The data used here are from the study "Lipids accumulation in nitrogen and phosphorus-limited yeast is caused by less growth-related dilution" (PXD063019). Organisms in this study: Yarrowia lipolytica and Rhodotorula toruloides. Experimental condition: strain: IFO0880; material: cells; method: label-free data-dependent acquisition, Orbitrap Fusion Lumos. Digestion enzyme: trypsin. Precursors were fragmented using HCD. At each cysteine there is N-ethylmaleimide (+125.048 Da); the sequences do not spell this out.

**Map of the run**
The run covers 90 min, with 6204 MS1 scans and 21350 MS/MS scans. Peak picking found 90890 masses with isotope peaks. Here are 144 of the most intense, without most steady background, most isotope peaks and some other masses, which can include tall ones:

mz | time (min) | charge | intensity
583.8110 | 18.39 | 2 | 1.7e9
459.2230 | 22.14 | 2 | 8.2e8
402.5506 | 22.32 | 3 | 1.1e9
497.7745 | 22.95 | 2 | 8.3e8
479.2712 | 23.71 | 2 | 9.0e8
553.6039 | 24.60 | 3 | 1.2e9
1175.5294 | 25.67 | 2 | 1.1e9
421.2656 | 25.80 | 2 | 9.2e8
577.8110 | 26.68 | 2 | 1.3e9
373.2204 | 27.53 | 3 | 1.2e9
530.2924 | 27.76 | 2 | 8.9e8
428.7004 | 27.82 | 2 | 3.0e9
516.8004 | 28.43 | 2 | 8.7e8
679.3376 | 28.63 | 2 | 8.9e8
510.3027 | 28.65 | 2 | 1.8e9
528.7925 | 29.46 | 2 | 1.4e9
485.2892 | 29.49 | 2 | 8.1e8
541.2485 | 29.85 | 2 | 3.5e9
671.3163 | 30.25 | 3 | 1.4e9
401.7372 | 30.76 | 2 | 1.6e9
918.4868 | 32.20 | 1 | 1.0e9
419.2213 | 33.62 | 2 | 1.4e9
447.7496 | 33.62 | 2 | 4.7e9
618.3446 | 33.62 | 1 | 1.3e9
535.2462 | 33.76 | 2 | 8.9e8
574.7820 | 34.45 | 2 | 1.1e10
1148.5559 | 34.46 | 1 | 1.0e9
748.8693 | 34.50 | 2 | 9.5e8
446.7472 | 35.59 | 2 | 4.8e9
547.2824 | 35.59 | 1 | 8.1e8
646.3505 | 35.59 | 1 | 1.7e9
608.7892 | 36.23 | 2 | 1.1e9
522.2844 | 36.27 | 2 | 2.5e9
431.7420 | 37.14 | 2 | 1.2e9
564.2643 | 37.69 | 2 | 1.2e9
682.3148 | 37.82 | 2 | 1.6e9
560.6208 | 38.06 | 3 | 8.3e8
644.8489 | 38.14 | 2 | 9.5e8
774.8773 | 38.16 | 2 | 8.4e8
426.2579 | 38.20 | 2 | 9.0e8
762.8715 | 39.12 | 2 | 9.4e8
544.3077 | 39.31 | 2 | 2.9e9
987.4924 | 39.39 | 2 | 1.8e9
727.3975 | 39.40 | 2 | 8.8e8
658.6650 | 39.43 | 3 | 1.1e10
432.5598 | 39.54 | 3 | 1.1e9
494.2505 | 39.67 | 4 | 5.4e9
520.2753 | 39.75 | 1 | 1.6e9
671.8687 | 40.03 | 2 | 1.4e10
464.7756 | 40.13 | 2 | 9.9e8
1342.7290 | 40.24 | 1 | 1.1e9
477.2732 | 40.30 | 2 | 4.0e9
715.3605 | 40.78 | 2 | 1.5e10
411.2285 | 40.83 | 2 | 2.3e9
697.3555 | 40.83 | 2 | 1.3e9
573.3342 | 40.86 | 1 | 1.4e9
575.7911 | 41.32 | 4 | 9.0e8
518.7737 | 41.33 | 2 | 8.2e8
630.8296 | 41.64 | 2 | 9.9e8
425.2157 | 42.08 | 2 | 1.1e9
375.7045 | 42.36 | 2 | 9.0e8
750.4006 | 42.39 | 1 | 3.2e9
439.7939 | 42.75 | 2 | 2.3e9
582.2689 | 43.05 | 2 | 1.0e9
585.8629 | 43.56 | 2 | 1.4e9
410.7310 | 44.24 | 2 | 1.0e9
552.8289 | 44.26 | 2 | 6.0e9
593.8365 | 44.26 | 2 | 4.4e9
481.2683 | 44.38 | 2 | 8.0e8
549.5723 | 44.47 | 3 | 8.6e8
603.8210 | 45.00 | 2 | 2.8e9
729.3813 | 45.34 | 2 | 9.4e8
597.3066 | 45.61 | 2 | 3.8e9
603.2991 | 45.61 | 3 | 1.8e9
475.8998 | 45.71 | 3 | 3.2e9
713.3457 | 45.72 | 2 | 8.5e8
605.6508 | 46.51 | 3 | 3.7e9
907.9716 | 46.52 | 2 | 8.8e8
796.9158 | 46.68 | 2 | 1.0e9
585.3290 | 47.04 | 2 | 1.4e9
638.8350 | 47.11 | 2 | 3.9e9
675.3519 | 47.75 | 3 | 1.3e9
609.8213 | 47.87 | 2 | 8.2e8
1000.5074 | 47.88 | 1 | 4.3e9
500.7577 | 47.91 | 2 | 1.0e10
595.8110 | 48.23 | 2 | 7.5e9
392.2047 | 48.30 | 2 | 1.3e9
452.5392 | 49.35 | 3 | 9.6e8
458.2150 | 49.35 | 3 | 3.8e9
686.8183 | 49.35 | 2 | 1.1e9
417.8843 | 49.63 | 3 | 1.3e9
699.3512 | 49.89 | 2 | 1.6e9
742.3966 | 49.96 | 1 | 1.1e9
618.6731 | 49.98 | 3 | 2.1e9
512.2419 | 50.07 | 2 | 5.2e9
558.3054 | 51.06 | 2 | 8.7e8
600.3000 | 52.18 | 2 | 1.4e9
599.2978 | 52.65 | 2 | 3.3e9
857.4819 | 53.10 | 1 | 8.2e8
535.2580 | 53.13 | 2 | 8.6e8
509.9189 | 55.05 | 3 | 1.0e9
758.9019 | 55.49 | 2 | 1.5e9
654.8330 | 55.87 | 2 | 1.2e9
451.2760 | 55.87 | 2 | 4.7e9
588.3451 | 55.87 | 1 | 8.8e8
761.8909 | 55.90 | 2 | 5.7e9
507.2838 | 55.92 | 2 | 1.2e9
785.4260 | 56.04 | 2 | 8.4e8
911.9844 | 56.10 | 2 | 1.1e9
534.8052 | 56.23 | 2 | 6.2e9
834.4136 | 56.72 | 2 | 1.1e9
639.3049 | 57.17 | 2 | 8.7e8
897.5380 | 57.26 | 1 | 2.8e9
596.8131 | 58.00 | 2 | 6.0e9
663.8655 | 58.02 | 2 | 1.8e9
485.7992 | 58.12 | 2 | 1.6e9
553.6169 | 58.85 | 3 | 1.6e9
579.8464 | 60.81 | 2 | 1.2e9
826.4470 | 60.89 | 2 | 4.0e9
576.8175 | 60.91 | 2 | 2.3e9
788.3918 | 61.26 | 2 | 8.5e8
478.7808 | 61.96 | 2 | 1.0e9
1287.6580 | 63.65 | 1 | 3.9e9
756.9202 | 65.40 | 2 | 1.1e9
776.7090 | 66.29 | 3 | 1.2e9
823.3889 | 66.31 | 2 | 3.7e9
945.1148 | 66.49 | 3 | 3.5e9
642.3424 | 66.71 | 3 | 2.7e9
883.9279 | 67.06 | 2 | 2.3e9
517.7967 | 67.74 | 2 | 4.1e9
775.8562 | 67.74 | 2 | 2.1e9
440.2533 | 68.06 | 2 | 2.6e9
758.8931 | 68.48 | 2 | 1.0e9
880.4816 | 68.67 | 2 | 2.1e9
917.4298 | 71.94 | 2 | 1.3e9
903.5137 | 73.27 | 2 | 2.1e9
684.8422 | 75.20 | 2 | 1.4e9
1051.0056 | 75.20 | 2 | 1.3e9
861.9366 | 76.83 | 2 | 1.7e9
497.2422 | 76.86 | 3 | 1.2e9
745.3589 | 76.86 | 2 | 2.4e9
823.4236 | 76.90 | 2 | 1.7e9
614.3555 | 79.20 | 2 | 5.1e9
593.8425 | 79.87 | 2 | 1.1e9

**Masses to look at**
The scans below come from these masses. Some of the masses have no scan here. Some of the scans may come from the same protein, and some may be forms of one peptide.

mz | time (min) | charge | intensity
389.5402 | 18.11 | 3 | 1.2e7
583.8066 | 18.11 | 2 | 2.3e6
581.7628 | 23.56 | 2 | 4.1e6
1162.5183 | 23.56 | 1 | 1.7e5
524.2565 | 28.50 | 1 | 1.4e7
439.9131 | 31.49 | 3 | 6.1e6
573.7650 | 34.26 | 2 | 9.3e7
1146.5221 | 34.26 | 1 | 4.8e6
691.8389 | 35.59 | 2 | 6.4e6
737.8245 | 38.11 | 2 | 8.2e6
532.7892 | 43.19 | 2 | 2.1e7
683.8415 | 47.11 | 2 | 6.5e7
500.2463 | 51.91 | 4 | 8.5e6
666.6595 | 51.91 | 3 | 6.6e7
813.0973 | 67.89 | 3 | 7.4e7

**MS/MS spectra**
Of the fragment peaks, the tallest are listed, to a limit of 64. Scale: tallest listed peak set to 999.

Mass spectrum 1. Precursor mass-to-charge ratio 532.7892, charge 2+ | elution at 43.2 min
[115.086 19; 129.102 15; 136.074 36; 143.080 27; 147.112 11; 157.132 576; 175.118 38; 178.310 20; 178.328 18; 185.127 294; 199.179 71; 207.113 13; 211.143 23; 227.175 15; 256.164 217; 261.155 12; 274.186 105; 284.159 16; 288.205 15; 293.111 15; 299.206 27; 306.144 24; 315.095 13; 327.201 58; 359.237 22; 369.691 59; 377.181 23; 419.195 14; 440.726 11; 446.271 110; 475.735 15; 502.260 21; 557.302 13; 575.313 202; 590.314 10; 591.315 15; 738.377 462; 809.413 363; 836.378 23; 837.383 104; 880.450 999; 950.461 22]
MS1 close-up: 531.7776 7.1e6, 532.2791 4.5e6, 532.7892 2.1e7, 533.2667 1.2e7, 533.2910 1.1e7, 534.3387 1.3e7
Potential peptides:
1. AIAAYESALR, 0.99
Annotation:
[115.086 19 <int(AA-CO)>; 129.102 15 <unassigned>; 136.074 36 <immonium Y>; 143.080 27 <int(AA)>; 147.112 11 <unassigned>; 157.132 576 <a2+>; 175.118 38 <y1+>; 178.310 20 <unassigned>; 178.328 18 <unassigned>; 185.127 294 <b2+>; 199.179 71 <unassigned>; 207.113 13 <unassigned>; 211.143 23 <unassigned>; 227.175 15 <unassigned>; 256.164 217 <b3+>; 261.155 12 <unassigned>; 274.186 105 <unassigned>; 284.159 16 <unassigned>; 288.205 15 <y2+>; 293.111 15 <int(YE)>; 299.206 27 <a4+>; 306.144 24 <int(AAY)>; 315.095 13 <unassigned>; 327.201 58 <b4+>; 359.237 22 <y3+>; 369.691 59 <y6++>; 377.181 23 <unassigned>; 419.195 14 <unassigned>; 440.726 11 <y8++>; 446.271 110 <y4+>; 475.735 15 <unassigned>; 502.260 21 <unassigned>; 557.302 13 <y5-H2O+>; 575.313 202 <y5+>; 590.314 10 <unassigned>; 591.315 15 <unassigned>; 738.377 462 <y6+>; 809.413 363 <y7+>; 836.378 23 <unassigned>; 837.383 104 <unassigned>; 880.450 999 <y8+>; 950.461 22 <unassigned>]

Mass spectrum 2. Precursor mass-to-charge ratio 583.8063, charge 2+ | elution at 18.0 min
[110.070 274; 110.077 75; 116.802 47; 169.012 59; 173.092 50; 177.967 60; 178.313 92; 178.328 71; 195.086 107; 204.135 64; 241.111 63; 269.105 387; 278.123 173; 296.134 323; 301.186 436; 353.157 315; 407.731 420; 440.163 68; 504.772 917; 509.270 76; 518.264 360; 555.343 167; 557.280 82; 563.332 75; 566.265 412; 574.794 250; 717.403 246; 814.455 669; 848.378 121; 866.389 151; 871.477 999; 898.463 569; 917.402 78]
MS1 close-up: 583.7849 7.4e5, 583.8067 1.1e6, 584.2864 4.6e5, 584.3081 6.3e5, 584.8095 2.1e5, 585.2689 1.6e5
Potential peptides:
1. SAHGPPGPPPPR, 0.90
Annotation:
[110.070 274 <immonium H>; 110.077 75 <unassigned>; 116.802 47 <unassigned>; 169.012 59 <unassigned>; 173.092 50 <unassigned>; 177.967 60 <unassigned>; 178.313 92 <unassigned>; 178.328 71 <unassigned>; 195.086 107 <int(HG)>; 204.135 64 <unassigned>; 241.111 63 <unassigned>; 269.105 387 <unassigned>; 278.123 173 <b3-H2O+>; 296.134 323 <b3+>; 301.186 436 <unassigned>; 353.157 315 <b4+>; 407.731 420 <y8++>; 440.163 68 <unassigned>; 504.772 917 <y10++>; 509.270 76 <unassigned>; 518.264 360 <unassigned>; 555.343 167 <unassigned>; 557.280 82 <unassigned>; 563.332 75 <y5+>; 566.265 412 <unassigned>; 574.794 250 <unassigned>; 717.403 246 <y7+>; 814.455 669 <y8+>; 848.378 121 <unassigned>; 866.389 151 <unassigned>; 871.477 999 <y9+>; 898.463 569 <unassigned>; 917.402 78 <unassigned>]

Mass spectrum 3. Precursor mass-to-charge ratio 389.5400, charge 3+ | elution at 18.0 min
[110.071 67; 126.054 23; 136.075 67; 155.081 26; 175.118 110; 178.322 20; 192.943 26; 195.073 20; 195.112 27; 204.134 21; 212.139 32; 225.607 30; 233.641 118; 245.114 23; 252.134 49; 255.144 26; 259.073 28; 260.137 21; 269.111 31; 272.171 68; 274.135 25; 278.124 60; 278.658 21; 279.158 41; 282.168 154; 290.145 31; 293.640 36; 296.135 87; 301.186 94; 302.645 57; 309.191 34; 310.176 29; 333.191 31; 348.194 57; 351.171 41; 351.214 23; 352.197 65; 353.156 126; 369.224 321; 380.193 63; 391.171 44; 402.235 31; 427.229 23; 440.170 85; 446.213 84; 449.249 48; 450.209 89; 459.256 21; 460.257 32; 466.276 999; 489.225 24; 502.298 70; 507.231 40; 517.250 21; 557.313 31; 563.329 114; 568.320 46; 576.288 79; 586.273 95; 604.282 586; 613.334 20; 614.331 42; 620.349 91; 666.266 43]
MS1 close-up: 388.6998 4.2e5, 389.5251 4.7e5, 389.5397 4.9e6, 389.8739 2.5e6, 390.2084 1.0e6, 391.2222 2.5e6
The same neutral mass as scan 2, at another charge and at about the same time. Recurring here: that scan's b3+, b4+ and y5+.
Potential peptides:
1. SAHGPPGPPPPR, 0.99
Annotation:
[110.071 67 <immonium H>; 126.054 23 <unassigned>; 136.075 67 <unassigned>; 155.081 26 <int(GP)>; 175.118 110 <y1+>; 178.322 20 <unassigned>; 192.943 26 <unassigned>; 195.073 20 <unassigned>; 195.112 27 <int(PP)>; 204.134 21 <unassigned>; 212.139 32 <unassigned>; 225.607 30 <b5++>; 233.641 118 <y4++>; 245.114 23 <unassigned>; 252.134 49 <int(GPP)>; 255.144 26 <y2-NH3+>; 259.073 28 <unassigned>; 260.137 21 <unassigned>; 269.111 31 <unassigned>; 272.171 68 <y2+>; 274.135 25 <b6++>; 278.124 60 <b3-H2O+>; 278.658 21 <unassigned>; 279.158 41 <unassigned>; 282.168 154 <y5++>; 290.145 31 <unassigned>; 293.640 36 <b7-H2O++>; 296.135 87 <b3+>; 301.186 94 <unassigned>; 302.645 57 <b7++>; 309.191 34 <unassigned>; 310.176 29 <unassigned>; 333.191 31 <unassigned>; 348.194 57 <unassigned>; 351.171 41 <b8++>; 351.214 23 <y3-H2O+>; 352.197 65 <y3-NH3+>; 353.156 126 <b4+>; 369.224 321 <y3+>; 380.193 63 <unassigned>; 391.171 44 <unassigned>; 402.235 31 <unassigned>; 427.229 23 <unassigned>; 440.170 85 <unassigned>; 446.213 84 <unassigned>; 449.249 48 <y4-NH3+>; 450.209 89 <b5+>; 459.256 21 <unassigned>; 460.257 32 <unassigned>; 466.276 999 <y4+>; 489.225 24 <unassigned>; 502.298 70 <unassigned>; 507.231 40 <unassigned>; 517.250 21 <unassigned>; 557.313 31 <unassigned>; 563.329 114 <y5+>; 568.320 46 <unassigned>; 576.288 79 <a7+>; 586.273 95 <b7-H2O+>; 604.282 586 <b7+>; 613.334 20 <unassigned>; 614.331 42 <unassigned>; 620.349 91 <y6+>; 666.266 43 <unassigned>]

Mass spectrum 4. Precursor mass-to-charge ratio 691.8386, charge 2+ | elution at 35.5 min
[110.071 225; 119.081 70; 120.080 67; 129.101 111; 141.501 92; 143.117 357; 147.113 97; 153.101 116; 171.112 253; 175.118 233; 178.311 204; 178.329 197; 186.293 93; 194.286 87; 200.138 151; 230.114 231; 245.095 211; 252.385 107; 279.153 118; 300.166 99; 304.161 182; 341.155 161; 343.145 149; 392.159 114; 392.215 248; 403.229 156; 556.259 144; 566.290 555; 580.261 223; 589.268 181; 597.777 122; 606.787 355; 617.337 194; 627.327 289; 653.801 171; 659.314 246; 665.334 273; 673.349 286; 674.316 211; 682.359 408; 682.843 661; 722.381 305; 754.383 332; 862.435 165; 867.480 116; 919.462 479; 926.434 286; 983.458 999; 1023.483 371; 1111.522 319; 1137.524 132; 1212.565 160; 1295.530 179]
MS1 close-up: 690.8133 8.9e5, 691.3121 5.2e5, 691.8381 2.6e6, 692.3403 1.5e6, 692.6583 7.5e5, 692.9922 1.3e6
Potential peptides:
1. GITQGGM(+15.99)GVYVER, 0.99
Annotation:
[110.071 225 <unassigned>; 119.081 70 <unassigned>; 120.080 67 <unassigned>; 129.101 111 <unassigned>; 141.501 92 <unassigned>; 143.117 357 <a2+>; 147.113 97 <unassigned>; 153.101 116 <b2-H2O+>; 171.112 253 <b2+>; 175.118 233 <y1+>; 178.311 204 <unassigned>; 178.329 197 <unassigned>; 186.293 93 <unassigned>; 194.286 87 <unassigned>; 200.138 151 <unassigned>; 230.114 231 <int(TQ)>; 245.095 211 <unassigned>; 252.385 107 <unassigned>; 279.153 118 <unassigned>; 300.166 99 <unassigned>; 304.161 182 <y2+>; 341.155 161 <unassigned>; 343.145 149 <unassigned>; 392.159 114 <unassigned>; 392.215 248 <unassigned>; 403.229 156 <y3+>; 556.259 144 <y10++>; 566.290 555 <y4+>; 580.261 223 <unassigned>; 589.268 181 <unassigned>; 597.777 122 <y11-H2O++>; 606.787 355 <y11++>; 617.337 194 <unassigned>; 627.327 289 <unassigned>; 653.801 171 <unassigned>; 659.314 246 <unassigned>; 665.334 273 <unassigned>; 673.349 286 <unassigned>; 674.316 211 <unassigned>; 682.359 408 <unassigned>; 682.843 661 <unassigned>; 722.381 305 <y6+>; 754.383 332 <unassigned>; 862.435 165 <y8-CH4SO+>; 867.480 116 <unassigned>; 919.462 479 <y9-CH4SO+>; 926.434 286 <y8+>; 983.458 999 <y9+>; 1023.483 371 <unassigned>; 1111.522 319 <y10+>; 1137.524 132 <unassigned>; 1212.565 160 <y11+>; 1295.530 179 <unassigned>]

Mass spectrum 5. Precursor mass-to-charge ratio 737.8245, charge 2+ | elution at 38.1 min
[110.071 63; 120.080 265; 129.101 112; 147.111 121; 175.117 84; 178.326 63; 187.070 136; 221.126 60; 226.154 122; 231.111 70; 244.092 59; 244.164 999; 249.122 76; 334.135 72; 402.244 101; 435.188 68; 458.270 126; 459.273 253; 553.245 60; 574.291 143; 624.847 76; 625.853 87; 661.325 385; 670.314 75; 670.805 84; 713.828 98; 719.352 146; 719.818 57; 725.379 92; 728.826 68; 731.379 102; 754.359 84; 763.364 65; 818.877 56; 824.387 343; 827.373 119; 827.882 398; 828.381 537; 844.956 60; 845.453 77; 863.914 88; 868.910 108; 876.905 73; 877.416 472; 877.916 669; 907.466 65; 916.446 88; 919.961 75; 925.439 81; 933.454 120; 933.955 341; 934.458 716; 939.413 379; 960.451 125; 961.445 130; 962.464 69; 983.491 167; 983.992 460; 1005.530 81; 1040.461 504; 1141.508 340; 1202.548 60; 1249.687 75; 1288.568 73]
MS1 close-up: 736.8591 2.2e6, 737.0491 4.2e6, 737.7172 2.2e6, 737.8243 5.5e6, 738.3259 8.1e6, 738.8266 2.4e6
Potential peptides:
1. GEFTTDYSGDVQR, 0.99
Annotation:
[110.071 63 <unassigned>; 120.080 265 <immonium F>; 129.101 112 <unassigned>; 147.111 121 <unassigned>; 175.117 84 <y1+>; 178.326 63 <unassigned>; 187.070 136 <b2+>; 221.126 60 <unassigned>; 226.154 122 <unassigned>; 231.111 70 <unassigned>; 244.092 59 <unassigned>; 244.164 999 <unassigned>; 249.122 76 <unassigned>; 334.135 72 <b3+>; 402.244 101 <y3+>; 435.188 68 <b4+>; 458.270 126 <unassigned>; 459.273 253 <unassigned>; 553.245 60 <unassigned>; 574.291 143 <y5+>; 624.847 76 <unassigned>; 625.853 87 <unassigned>; 661.325 385 <y6+>; 670.314 75 <unassigned>; 670.805 84 <unassigned>; 713.828 98 <unassigned>; 719.352 146 <unassigned>; 719.818 57 <unassigned>; 725.379 92 <unassigned>; 728.826 68 <p-H2O++>; 731.379 102 <unassigned>; 754.359 84 <unassigned>; 763.364 65 <unassigned>; 818.877 56 <unassigned>; 824.387 343 <y7+>; 827.373 119 <unassigned>; 827.882 398 <unassigned>; 828.381 537 <unassigned>; 844.956 60 <unassigned>; 845.453 77 <unassigned>; 863.914 88 <unassigned>; 868.910 108 <unassigned>; 876.905 73 <unassigned>; 877.416 472 <unassigned>; 877.916 669 <unassigned>; 907.466 65 <unassigned>; 916.446 88 <unassigned>; 919.961 75 <unassigned>; 925.439 81 <unassigned>; 933.454 120 <unassigned>; 933.955 341 <unassigned>; 934.458 716 <unassigned>; 939.413 379 <y8+>; 960.451 125 <unassigned>; 961.445 130 <unassigned>; 962.464 69 <unassigned>; 983.491 167 <unassigned>; 983.992 460 <unassigned>; 1005.530 81 <unassigned>; 1040.461 504 <y9+>; 1141.508 340 <y10+>; 1202.548 60 <unassigned>; 1249.687 75 <unassigned>; 1288.568 73 <y11+>]

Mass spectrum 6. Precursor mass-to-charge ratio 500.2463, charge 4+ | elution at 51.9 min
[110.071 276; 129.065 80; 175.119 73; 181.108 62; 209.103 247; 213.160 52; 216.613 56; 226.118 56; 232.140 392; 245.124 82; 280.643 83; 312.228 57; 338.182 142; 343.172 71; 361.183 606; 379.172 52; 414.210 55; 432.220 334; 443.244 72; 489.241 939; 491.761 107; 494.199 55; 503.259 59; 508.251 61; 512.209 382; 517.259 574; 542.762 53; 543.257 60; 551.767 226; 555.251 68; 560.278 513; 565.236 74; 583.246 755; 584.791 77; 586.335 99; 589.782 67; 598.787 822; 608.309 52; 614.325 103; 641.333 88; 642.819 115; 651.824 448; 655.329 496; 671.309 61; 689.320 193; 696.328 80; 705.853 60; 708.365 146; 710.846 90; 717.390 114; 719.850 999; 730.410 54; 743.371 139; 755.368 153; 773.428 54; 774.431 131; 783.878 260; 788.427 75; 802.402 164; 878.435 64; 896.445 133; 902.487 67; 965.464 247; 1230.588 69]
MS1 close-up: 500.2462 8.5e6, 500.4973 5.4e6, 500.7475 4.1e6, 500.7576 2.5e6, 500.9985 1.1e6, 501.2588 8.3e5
Potential peptides:
1. HASTDALSLHYIEAGAEGR, 0.99
Annotation:
[110.071 276 <immonium H>; 129.065 80 <int(AG)>; 175.119 73 <y1+>; 181.108 62 <a2+>; 209.103 247 <b2+>; 213.160 52 <unassigned>; 216.613 56 <y4++>; 226.118 56 <unassigned>; 232.140 392 <y2+>; 245.124 82 <y5++>; 280.643 83 <y6++>; 312.228 57 <unassigned>; 338.182 142 <int(SLH)>; 343.172 71 <y3-H2O+>; 361.183 606 <y3+>; 379.172 52 <b4-H2O+>; 414.210 55 <y4-H2O+>; 432.220 334 <y4+>; 443.244 72 <unassigned>; 489.241 939 <y5+>; 491.761 107 <unassigned>; 494.199 55 <b5-H2O+>; 503.259 59 <unassigned>; 508.251 61 <b10-H2O++>; 512.209 382 <b5+>; 517.259 574 <b10++>; 542.762 53 <y10-H2O++>; 543.257 60 <y6-NH3+>; 551.767 226 <y10++>; 555.251 68 <a6+>; 560.278 513 <y6+>; 565.236 74 <b6-H2O+>; 583.246 755 <b6+>; 584.791 77 <unassigned>; 586.335 99 <unassigned>; 589.782 67 <b11-H2O++>; 598.787 822 <b11++>; 608.309 52 <y11++>; 614.325 103 <unassigned>; 641.333 88 <unassigned>; 642.819 115 <y12-H2O++>; 651.824 448 <y12++>; 655.329 496 <b12++>; 671.309 61 <y7-H2O+>; 689.320 193 <y7+>; 696.328 80 <b7+>; 705.853 60 <unassigned>; 708.365 146 <y13++>; 710.846 90 <b13-H2O++>; 717.390 114 <unassigned>; 719.850 999 <b13++>; 730.410 54 <unassigned>; 743.371 139 <unassigned>; 755.368 153 <b14++>; 773.428 54 <unassigned>; 774.431 131 <unassigned>; 783.878 260 <b15++>; 788.427 75 <unassigned>; 802.402 164 <y8+>; 878.435 64 <b9-H2O+>; 896.445 133 <b9+>; 902.487 67 <unassigned>; 965.464 247 <y9+>; 1230.588 69 <unassigned>]

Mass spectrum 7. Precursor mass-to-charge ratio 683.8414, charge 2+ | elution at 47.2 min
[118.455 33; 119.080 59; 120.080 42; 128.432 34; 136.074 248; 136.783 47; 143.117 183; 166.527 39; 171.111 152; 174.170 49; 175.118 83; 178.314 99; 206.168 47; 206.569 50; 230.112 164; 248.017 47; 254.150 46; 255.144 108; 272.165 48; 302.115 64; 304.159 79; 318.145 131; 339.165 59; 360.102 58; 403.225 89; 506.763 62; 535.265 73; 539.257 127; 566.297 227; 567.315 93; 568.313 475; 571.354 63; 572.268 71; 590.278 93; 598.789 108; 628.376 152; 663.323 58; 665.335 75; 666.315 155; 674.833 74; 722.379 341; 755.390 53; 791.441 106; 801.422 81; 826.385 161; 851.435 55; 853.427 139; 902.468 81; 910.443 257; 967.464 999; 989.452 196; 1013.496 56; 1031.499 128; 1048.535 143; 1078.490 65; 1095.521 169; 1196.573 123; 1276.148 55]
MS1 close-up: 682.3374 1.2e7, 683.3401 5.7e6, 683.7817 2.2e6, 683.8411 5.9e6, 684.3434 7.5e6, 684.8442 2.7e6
Compared with scan 4, the neutral mass is about 15.99 Da lighter. Shared peaks include that scan's b2+, y1+, y2+, y3+, y4+ and y6+. Shifted by that mass, divided by the ion's charge: that scan's y8+ to 910.443, y9+ to 967.464, y10+ to 1095.521, y11+ to 1196.573, y11++ to 598.789.
Potential peptides:
1. GITQGGMGVYVER, 0.99
Annotation:
[118.455 33 <unassigned>; 119.080 59 <unassigned>; 120.080 42 <unassigned>; 128.432 34 <unassigned>; 136.074 248 <immonium Y>; 136.783 47 <unassigned>; 143.117 183 <a2+>; 166.527 39 <unassigned>; 171.111 152 <b2+>; 174.170 49 <unassigned>; 175.118 83 <y1+>; 178.314 99 <unassigned>; 206.168 47 <unassigned>; 206.569 50 <unassigned>; 230.112 164 <int(TQ)>; 248.017 47 <unassigned>; 254.150 46 <b3-H2O+>; 255.144 108 <unassigned>; 272.165 48 <b3+>; 302.115 64 <unassigned>; 304.159 79 <y2+>; 318.145 131 <unassigned>; 339.165 59 <unassigned>; 360.102 58 <unassigned>; 403.225 89 <y3+>; 506.763 62 <unassigned>; 535.265 73 <unassigned>; 539.257 127 <y10-H2O++>; 566.297 227 <y4+>; 567.315 93 <unassigned>; 568.313 475 <unassigned>; 571.354 63 <unassigned>; 572.268 71 <unassigned>; 590.278 93 <y11-NH3++>; 598.789 108 <y11++>; 628.376 152 <unassigned>; 663.323 58 <unassigned>; 665.335 75 <unassigned>; 666.315 155 <unassigned>; 674.833 74 <p-H2O++>; 722.379 341 <y6+>; 755.390 53 <unassigned>; 791.441 106 <unassigned>; 801.422 81 <unassigned>; 826.385 161 <unassigned>; 851.435 55 <unassigned>; 853.427 139 <y7+>; 902.468 81 <unassigned>; 910.443 257 <y8+>; 967.464 999 <y9+>; 989.452 196 <unassigned>; 1013.496 56 <unassigned>; 1031.499 128 <unassigned>; 1048.535 143 <unassigned>; 1078.490 65 <y10-NH3+>; 1095.521 169 <y10+>; 1196.573 123 <y11+>; 1276.148 55 <unassigned>]

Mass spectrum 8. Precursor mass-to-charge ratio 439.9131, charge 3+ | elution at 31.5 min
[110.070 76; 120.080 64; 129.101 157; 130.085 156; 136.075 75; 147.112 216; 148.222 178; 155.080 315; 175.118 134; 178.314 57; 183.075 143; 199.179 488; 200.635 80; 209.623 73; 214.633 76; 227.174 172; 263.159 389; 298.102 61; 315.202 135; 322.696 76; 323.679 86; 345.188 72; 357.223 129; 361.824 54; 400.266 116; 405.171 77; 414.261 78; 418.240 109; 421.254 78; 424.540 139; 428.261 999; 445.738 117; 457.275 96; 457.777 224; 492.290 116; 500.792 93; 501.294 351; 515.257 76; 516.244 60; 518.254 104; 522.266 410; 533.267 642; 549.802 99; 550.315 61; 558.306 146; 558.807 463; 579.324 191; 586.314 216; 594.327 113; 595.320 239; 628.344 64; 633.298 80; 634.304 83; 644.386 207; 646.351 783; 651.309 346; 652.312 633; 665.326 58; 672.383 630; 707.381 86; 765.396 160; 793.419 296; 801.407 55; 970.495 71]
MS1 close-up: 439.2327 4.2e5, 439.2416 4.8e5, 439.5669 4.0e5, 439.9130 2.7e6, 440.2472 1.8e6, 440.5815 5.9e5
Potential peptides:
1. TRVAPFIDRDK, 0.99
Annotation:
[110.070 76 <unassigned>; 120.080 64 <immonium F>; 129.101 157 <y1-H2O+>; 130.085 156 <y1-NH3+>; 136.075 75 <unassigned>; 147.112 216 <y1+>; 148.222 178 <unassigned>; 155.080 315 <unassigned>; 175.118 134 <unassigned>; 178.314 57 <unassigned>; 183.075 143 <unassigned>; 199.179 488 <unassigned>; 200.635 80 <unassigned>; 209.623 73 <y3++>; 214.633 76 <b4++>; 227.174 172 <unassigned>; 263.159 389 <b5++>; 298.102 61 <unassigned>; 315.202 135 <unassigned>; 322.696 76 <unassigned>; 323.679 86 <y5++>; 345.188 72 <unassigned>; 357.223 129 <b3+>; 361.824 54 <unassigned>; 400.266 116 <a4+>; 405.171 77 <unassigned>; 414.261 78 <unassigned>; 418.240 109 <y3+>; 421.254 78 <unassigned>; 424.540 139 <unassigned>; 428.261 999 <b4+>; 445.738 117 <y7++>; 457.275 96 <unassigned>; 457.777 224 <unassigned>; 492.290 116 <unassigned>; 500.792 93 <unassigned>; 501.294 351 <unassigned>; 515.257 76 <y4-H2O+>; 516.244 60 <y4-NH3+>; 518.254 104 <unassigned>; 522.266 410 <unassigned>; 533.267 642 <y4+>; 549.802 99 <unassigned>; 550.315 61 <unassigned>; 558.306 146 <unassigned>; 558.807 463 <unassigned>; 579.324 191 <unassigned>; 586.314 216 <b10++>; 594.327 113 <unassigned>; 595.320 239 <unassigned>; 628.344 64 <y5-H2O+>; 633.298 80 <unassigned>; 634.304 83 <unassigned>; 644.386 207 <a6+>; 646.351 783 <y5+>; 651.309 346 <unassigned>; 652.312 633 <unassigned>; 665.326 58 <unassigned>; 672.383 630 <b6+>; 707.381 86 <unassigned>; 765.396 160 <unassigned>; 793.419 296 <y6+>; 801.407 55 <unassigned>; 970.495 71 <unassigned>]

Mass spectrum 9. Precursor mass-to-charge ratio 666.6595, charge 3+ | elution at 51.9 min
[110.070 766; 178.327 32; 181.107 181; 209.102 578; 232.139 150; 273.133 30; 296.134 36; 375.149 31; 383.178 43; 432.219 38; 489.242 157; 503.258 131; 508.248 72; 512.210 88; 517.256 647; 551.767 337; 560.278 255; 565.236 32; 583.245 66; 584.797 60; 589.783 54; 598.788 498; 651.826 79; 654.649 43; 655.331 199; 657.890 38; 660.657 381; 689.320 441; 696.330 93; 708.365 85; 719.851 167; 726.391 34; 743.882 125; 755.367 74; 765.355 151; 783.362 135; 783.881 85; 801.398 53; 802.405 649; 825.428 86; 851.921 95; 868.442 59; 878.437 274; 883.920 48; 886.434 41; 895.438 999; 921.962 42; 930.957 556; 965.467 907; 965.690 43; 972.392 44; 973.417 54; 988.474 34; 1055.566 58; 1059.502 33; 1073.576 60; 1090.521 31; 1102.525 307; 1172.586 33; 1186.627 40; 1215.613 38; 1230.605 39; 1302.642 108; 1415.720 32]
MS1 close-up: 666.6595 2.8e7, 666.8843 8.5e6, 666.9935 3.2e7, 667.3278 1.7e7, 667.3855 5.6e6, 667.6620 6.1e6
The same neutral mass as scan 6, at another charge and at about the same time. Recurring here: that scan's y5+, y6+, y7+, y8+, y9+, y10++, y12++ and y13++.
Potential peptides:
1. HASTDALSLHYIEAGAEGR, 0.99
Annotation:
[110.070 766 <immonium H>; 178.327 32 <unassigned>; 181.107 181 <a2+>; 209.102 578 <b2+>; 232.139 150 <y2+>; 273.133 30 <unassigned>; 296.134 36 <b3+>; 375.149 31 <int(ASTD)>; 383.178 43 <b8-H2O++>; 432.219 38 <y4+>; 489.242 157 <y5+>; 503.258 131 <unassigned>; 508.248 72 <b10-H2O++>; 512.210 88 <b5+>; 517.256 647 <b10++>; 551.767 337 <y10++>; 560.278 255 <y6+>; 565.236 32 <b6-H2O+>; 583.245 66 <b6+>; 584.797 60 <unassigned>; 589.783 54 <b11-H2O++>; 598.788 498 <b11++>; 651.826 79 <y12++>; 654.649 43 <unassigned>; 655.331 199 <b12++>; 657.890 38 <unassigned>; 660.657 381 <p-H2O+++>; 689.320 441 <y7+>; 696.330 93 <b7+>; 708.365 85 <y13++>; 719.851 167 <b13++>; 726.391 34 <unassigned>; 743.882 125 <y14++>; 755.367 74 <b14++>; 765.355 151 <b8-H2O+>; 783.362 135 <b8+>; 783.881 85 <b15++>; 801.398 53 <y15++>; 802.405 649 <y8+>; 825.428 86 <unassigned>; 851.921 95 <y16++>; 868.442 59 <unassigned>; 878.437 274 <b9-H2O+>; 883.920 48 <b17++>; 886.434 41 <y17-H2O++>; 895.438 999 <y17++>; 921.962 42 <unassigned>; 930.957 556 <y18++>; 965.467 907 <y9+>; 965.690 43 <unassigned>; 972.392 44 <unassigned>; 973.417 54 <unassigned>; 988.474 34 <unassigned>; 1055.566 58 <unassigned>; 1059.502 33 <unassigned>; 1073.576 60 <unassigned>; 1090.521 31 <unassigned>; 1102.525 307 <y10+>; 1172.586 33 <unassigned>; 1186.627 40 <unassigned>; 1215.613 38 <y11+>; 1230.605 39 <unassigned>; 1302.642 108 <y12+>; 1415.720 32 <y13+>]

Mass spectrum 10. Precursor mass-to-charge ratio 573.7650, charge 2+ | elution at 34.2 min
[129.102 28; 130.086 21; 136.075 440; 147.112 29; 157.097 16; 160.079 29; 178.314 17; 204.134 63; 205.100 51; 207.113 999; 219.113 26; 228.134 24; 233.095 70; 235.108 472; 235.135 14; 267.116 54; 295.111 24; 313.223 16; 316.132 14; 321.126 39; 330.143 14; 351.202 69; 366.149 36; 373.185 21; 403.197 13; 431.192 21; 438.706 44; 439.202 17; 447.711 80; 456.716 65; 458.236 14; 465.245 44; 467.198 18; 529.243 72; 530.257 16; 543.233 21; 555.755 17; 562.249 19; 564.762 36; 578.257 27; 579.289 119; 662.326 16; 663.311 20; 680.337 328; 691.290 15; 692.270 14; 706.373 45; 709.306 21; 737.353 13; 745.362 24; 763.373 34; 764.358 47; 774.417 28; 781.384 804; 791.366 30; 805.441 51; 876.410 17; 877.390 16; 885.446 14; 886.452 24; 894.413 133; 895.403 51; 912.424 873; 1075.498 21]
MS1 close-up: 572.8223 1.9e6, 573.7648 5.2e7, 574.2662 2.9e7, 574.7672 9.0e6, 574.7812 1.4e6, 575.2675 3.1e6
Potential peptides:
1. AYMTTNNFGK, 0.99
Annotation:
[129.102 28 <y1-H2O+>; 130.086 21 <y1-NH3+>; 136.075 440 <immonium Y>; 147.112 29 <y1+>; 157.097 16 <unassigned>; 160.079 29 <unassigned>; 178.314 17 <unassigned>; 204.134 63 <y2+>; 205.100 51 <int(MT-CO)>; 207.113 999 <a2+>; 219.113 26 <unassigned>; 228.134 24 <unassigned>; 233.095 70 <int(MT)>; 235.108 472 <b2+>; 235.135 14 <unassigned>; 267.116 54 <int(YM-CO)>; 295.111 24 <int(YM)>; 313.223 16 <unassigned>; 316.132 14 <unassigned>; 321.126 39 <unassigned>; 330.143 14 <int(TNN)>; 351.202 69 <y3+>; 366.149 36 <b3+>; 373.185 21 <unassigned>; 403.197 13 <unassigned>; 431.192 21 <int(TTNN)>; 438.706 44 <unassigned>; 439.202 17 <a4+>; 447.711 80 <y8-H2O++>; 456.716 65 <y8++>; 458.236 14 <unassigned>; 465.245 44 <y4+>; 467.198 18 <b4+>; 529.243 72 <y9-H2O++>; 530.257 16 <unassigned>; 543.233 21 <unassigned>; 555.755 17 <unassigned>; 562.249 19 <unassigned>; 564.762 36 <p-H2O++>; 578.257 27 <unassigned>; 579.289 119 <y5+>; 662.326 16 <y6-H2O+>; 663.311 20 <y6-NH3+>; 680.337 328 <y6+>; 691.290 15 <unassigned>; 692.270 14 <unassigned>; 706.373 45 <unassigned>; 709.306 21 <unassigned>; 737.353 13 <unassigned>; 745.362 24 <unassigned>; 763.373 34 <y7-H2O+>; 764.358 47 <y7-NH3+>; 774.417 28 <unassigned>; 781.384 804 <y7+>; 791.366 30 <unassigned>; 805.441 51 <unassigned>; 876.410 17 <unassigned>; 877.390 16 <unassigned>; 885.446 14 <unassigned>; 886.452 24 <unassigned>; 894.413 133 <y8-H2O+>; 895.403 51 <y8-NH3+>; 912.424 873 <y8+>; 1075.498 21 <unassigned>]

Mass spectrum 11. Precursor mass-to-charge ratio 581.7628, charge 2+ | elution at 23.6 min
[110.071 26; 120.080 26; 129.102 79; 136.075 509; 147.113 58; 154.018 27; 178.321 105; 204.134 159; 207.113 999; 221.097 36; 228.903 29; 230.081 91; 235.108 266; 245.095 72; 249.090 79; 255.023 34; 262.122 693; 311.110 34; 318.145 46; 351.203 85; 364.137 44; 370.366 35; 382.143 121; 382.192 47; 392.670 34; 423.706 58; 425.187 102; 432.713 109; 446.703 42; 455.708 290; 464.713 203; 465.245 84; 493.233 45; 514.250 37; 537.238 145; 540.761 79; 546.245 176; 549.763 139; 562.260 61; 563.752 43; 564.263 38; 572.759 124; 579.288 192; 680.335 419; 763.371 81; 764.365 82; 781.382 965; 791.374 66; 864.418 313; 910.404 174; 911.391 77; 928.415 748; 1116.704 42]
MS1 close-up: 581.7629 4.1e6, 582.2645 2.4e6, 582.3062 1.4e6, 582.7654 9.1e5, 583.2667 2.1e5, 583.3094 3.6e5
Compared with scan 10, this peptide measures about 16.00 Da heavier. Shared peaks include that scan's b2+, y1+, y2+, y3+, y4+, y5+, y6+ and y7+. Shifted by that mass, divided by the ion's charge: scan 10's b3+ to 382.143, y8+ to 928.415, y8++ to 464.713.
Potential peptides:
1. AYM(+15.99)TTNNFGK, 0.99
Annotation:
[110.071 26 <unassigned>; 120.080 26 <immonium F>; 129.102 79 <y1-H2O+>; 136.075 509 <immonium Y>; 147.113 58 <y1+>; 154.018 27 <unassigned>; 178.321 105 <unassigned>; 204.134 159 <y2+>; 207.113 999 <a2+>; 221.097 36 <int(M(+15.99)T-CO)>; 228.903 29 <unassigned>; 230.081 91 <unassigned>; 235.108 266 <b2+>; 245.095 72 <unassigned>; 249.090 79 <int(M(+15.99)T)>; 255.023 34 <unassigned>; 262.122 693 <unassigned>; 311.110 34 <unassigned>; 318.145 46 <b3-CH4SO+>; 351.203 85 <y3+>; 364.137 44 <unassigned>; 370.366 35 <unassigned>; 382.143 121 <b3+>; 382.192 47 <y7-H2O++>; 392.670 34 <unassigned>; 423.706 58 <unassigned>; 425.187 102 <unassigned>; 432.713 109 <y8-CH4SO++>; 446.703 42 <unassigned>; 455.708 290 <y8-H2O++>; 464.713 203 <y8++>; 465.245 84 <y4+>; 493.233 45 <unassigned>; 514.250 37 <unassigned>; 537.238 145 <y9-H2O++>; 540.761 79 <unassigned>; 546.245 176 <y9++>; 549.763 139 <p-CH4SO++>; 562.260 61 <y5-NH3+>; 563.752 43 <unassigned>; 564.263 38 <unassigned>; 572.759 124 <p-H2O++>; 579.288 192 <y5+>; 680.335 419 <y6+>; 763.371 81 <y7-H2O+>; 764.365 82 <unassigned>; 781.382 965 <y7+>; 791.374 66 <unassigned>; 864.418 313 <y8-CH4SO+>; 910.404 174 <y8-H2O+>; 911.391 77 <y8-NH3+>; 928.415 748 <y8+>; 1116.704 42 <unassigned>]

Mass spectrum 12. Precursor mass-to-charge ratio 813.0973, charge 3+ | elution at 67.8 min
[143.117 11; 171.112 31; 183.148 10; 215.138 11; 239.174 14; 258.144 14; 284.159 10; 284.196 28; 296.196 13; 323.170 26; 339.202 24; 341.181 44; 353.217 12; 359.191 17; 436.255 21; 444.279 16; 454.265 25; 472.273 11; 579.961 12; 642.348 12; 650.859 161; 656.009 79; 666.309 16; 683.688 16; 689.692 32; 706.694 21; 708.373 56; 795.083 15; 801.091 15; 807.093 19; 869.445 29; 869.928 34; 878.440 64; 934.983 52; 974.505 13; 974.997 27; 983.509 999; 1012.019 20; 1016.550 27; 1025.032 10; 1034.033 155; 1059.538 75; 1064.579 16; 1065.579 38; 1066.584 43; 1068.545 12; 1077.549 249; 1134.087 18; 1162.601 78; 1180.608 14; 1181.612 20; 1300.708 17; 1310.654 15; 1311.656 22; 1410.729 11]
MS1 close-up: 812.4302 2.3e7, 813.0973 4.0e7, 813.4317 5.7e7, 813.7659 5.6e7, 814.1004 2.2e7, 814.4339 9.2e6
Potential peptides:
1. IGLSTPLQPDDQRPSPFIGGVSR, 0.90
Annotation:
[143.117 11 <a2+>; 171.112 31 <b2+>; 183.148 10 <unassigned>; 215.138 11 <unassigned>; 239.174 14 <unassigned>; 258.144 14 <int(GLS)>; 284.159 10 <unassigned>; 284.196 28 <b3+>; 296.196 13 <unassigned>; 323.170 26 <unassigned>; 339.202 24 <int(PLQ)>; 341.181 44 <unassigned>; 353.217 12 <b4-H2O+>; 359.191 17 <int(GLST)>; 436.255 21 <int(PLQP)>; 444.279 16 <a5+>; 454.265 25 <b5-H2O+>; 472.273 11 <b5+>; 579.961 12 <unassigned>; 642.348 12 <y12-NH3++>; 650.859 161 <y12++>; 656.009 79 <unassigned>; 666.309 16 <int(PLQPDD)>; 683.688 16 <unassigned>; 689.692 32 <unassigned>; 706.694 21 <unassigned>; 708.373 56 <y13++>; 795.083 15 <unassigned>; 801.091 15 <unassigned>; 807.093 19 <p-H2O+++>; 869.445 29 <unassigned>; 869.928 34 <y16-NH3++>; 878.440 64 <y16++>; 934.983 52 <y17++>; 974.505 13 <y18-H2O++>; 974.997 27 <y18-NH3++>; 983.509 999 <y18++>; 1012.019 20 <unassigned>; 1016.550 27 <y10+>; 1025.032 10 <y19-H2O++>; 1034.033 155 <y19++>; 1059.538 75 <unassigned>; 1064.579 16 <unassigned>; 1065.579 38 <unassigned>; 1066.584 43 <unassigned>; 1068.545 12 <y20-H2O++>; 1077.549 249 <y20++>; 1134.087 18 <y21++>; 1162.601 78 <y22++>; 1180.608 14 <unassigned>; 1181.612 20 <unassigned>; 1300.708 17 <y12+>; 1310.654 15 <unassigned>; 1311.656 22 <unassigned>; 1410.729 11 <unassigned>]

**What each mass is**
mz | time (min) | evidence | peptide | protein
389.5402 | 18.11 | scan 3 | SAHGPPGPPPPR | FGENESH: predicted gene_6.66 protein (A0A0K3CEE3)
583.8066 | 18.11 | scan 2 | SAHGPPGPPPPR | FGENESH: predicted gene_6.66 protein (A0A0K3CEE3)
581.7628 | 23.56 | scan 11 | AYM(+15.99)TTNNFGK | FGENESH: predicted gene_6.66 protein (A0A0K3CEE3)
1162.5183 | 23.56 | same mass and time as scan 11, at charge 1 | AYM(+15.99)TTNNFGK | FGENESH: predicted gene_6.66 protein (A0A0K3CEE3)
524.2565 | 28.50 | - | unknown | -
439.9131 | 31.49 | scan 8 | TRVAPFIDRDK | BY PROTMAP: gi|647401580|emb|CDR47921.1| RHTO0S15e03686g1_1 [Rhodosporidium toruloides] (A0A0K3CI07)
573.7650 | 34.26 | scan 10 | AYMTTNNFGK | FGENESH: predicted gene_6.66 protein (A0A0K3CEE3)
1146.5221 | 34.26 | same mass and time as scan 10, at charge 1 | AYMTTNNFGK | FGENESH: predicted gene_6.66 protein (A0A0K3CEE3)
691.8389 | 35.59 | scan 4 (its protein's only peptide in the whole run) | GITQGGM(+15.99)GVYVER | RHTO0S03e08218g1_1 (A0A061AL51) (rests on one peptide)
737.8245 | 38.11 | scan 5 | GEFTTDYSGDVQR | Glycosyltransferase family 90 protein (A0A2T0A023)
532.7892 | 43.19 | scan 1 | AIAAYESALR | FGENESH: predicted gene_6.66 protein (A0A0K3CEE3)
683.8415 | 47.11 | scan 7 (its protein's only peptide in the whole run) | GITQGGMGVYVER | RHTO0S03e08218g1_1 (A0A061AL51) (rests on one peptide)
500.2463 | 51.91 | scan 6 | HASTDALSLHYIEAGAEGR | BY PROTMAP: gi|647401580|emb|CDR47921.1| RHTO0S15e03686g1_1 [Rhodosporidium toruloides] (A0A0K3CI07)
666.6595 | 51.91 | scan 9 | HASTDALSLHYIEAGAEGR | BY PROTMAP: gi|647401580|emb|CDR47921.1| RHTO0S15e03686g1_1 [Rhodosporidium toruloides] (A0A0K3CI07)
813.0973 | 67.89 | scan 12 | IGLSTPLQPDDQRPSPFIGGVSR | Glycosyltransferase family 90 protein (A0A2T0A023)

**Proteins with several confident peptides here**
- Scans 1, 2, 3, 10 and 11: 3 peptides of FGENESH: predicted gene_6.66 protein (FGENESH: predicted gene_6.66, A0A0K3CEE3). These scans cover residues 89-98, 329-338 and 650-661 of its 1054 residues.
- Scans 5 and 12: 2 peptides of Glycosyltransferase family 90 protein (AAT19DRAFT_10214, A0A2T0A023). These scans cover residues 12-34 and 407-419 of its 741 residues.
- Scans 6, 8 and 9: 2 peptides of BY PROTMAP: gi|647401580|emb|CDR47921.1| RHTO0S15e03686g1_1 [Rhodosporidium toruloides] (FGENESH: predicted gene_7.386, A0A0K3CI07). These scans cover residues 328-346 and 398-408 of its 595 residues.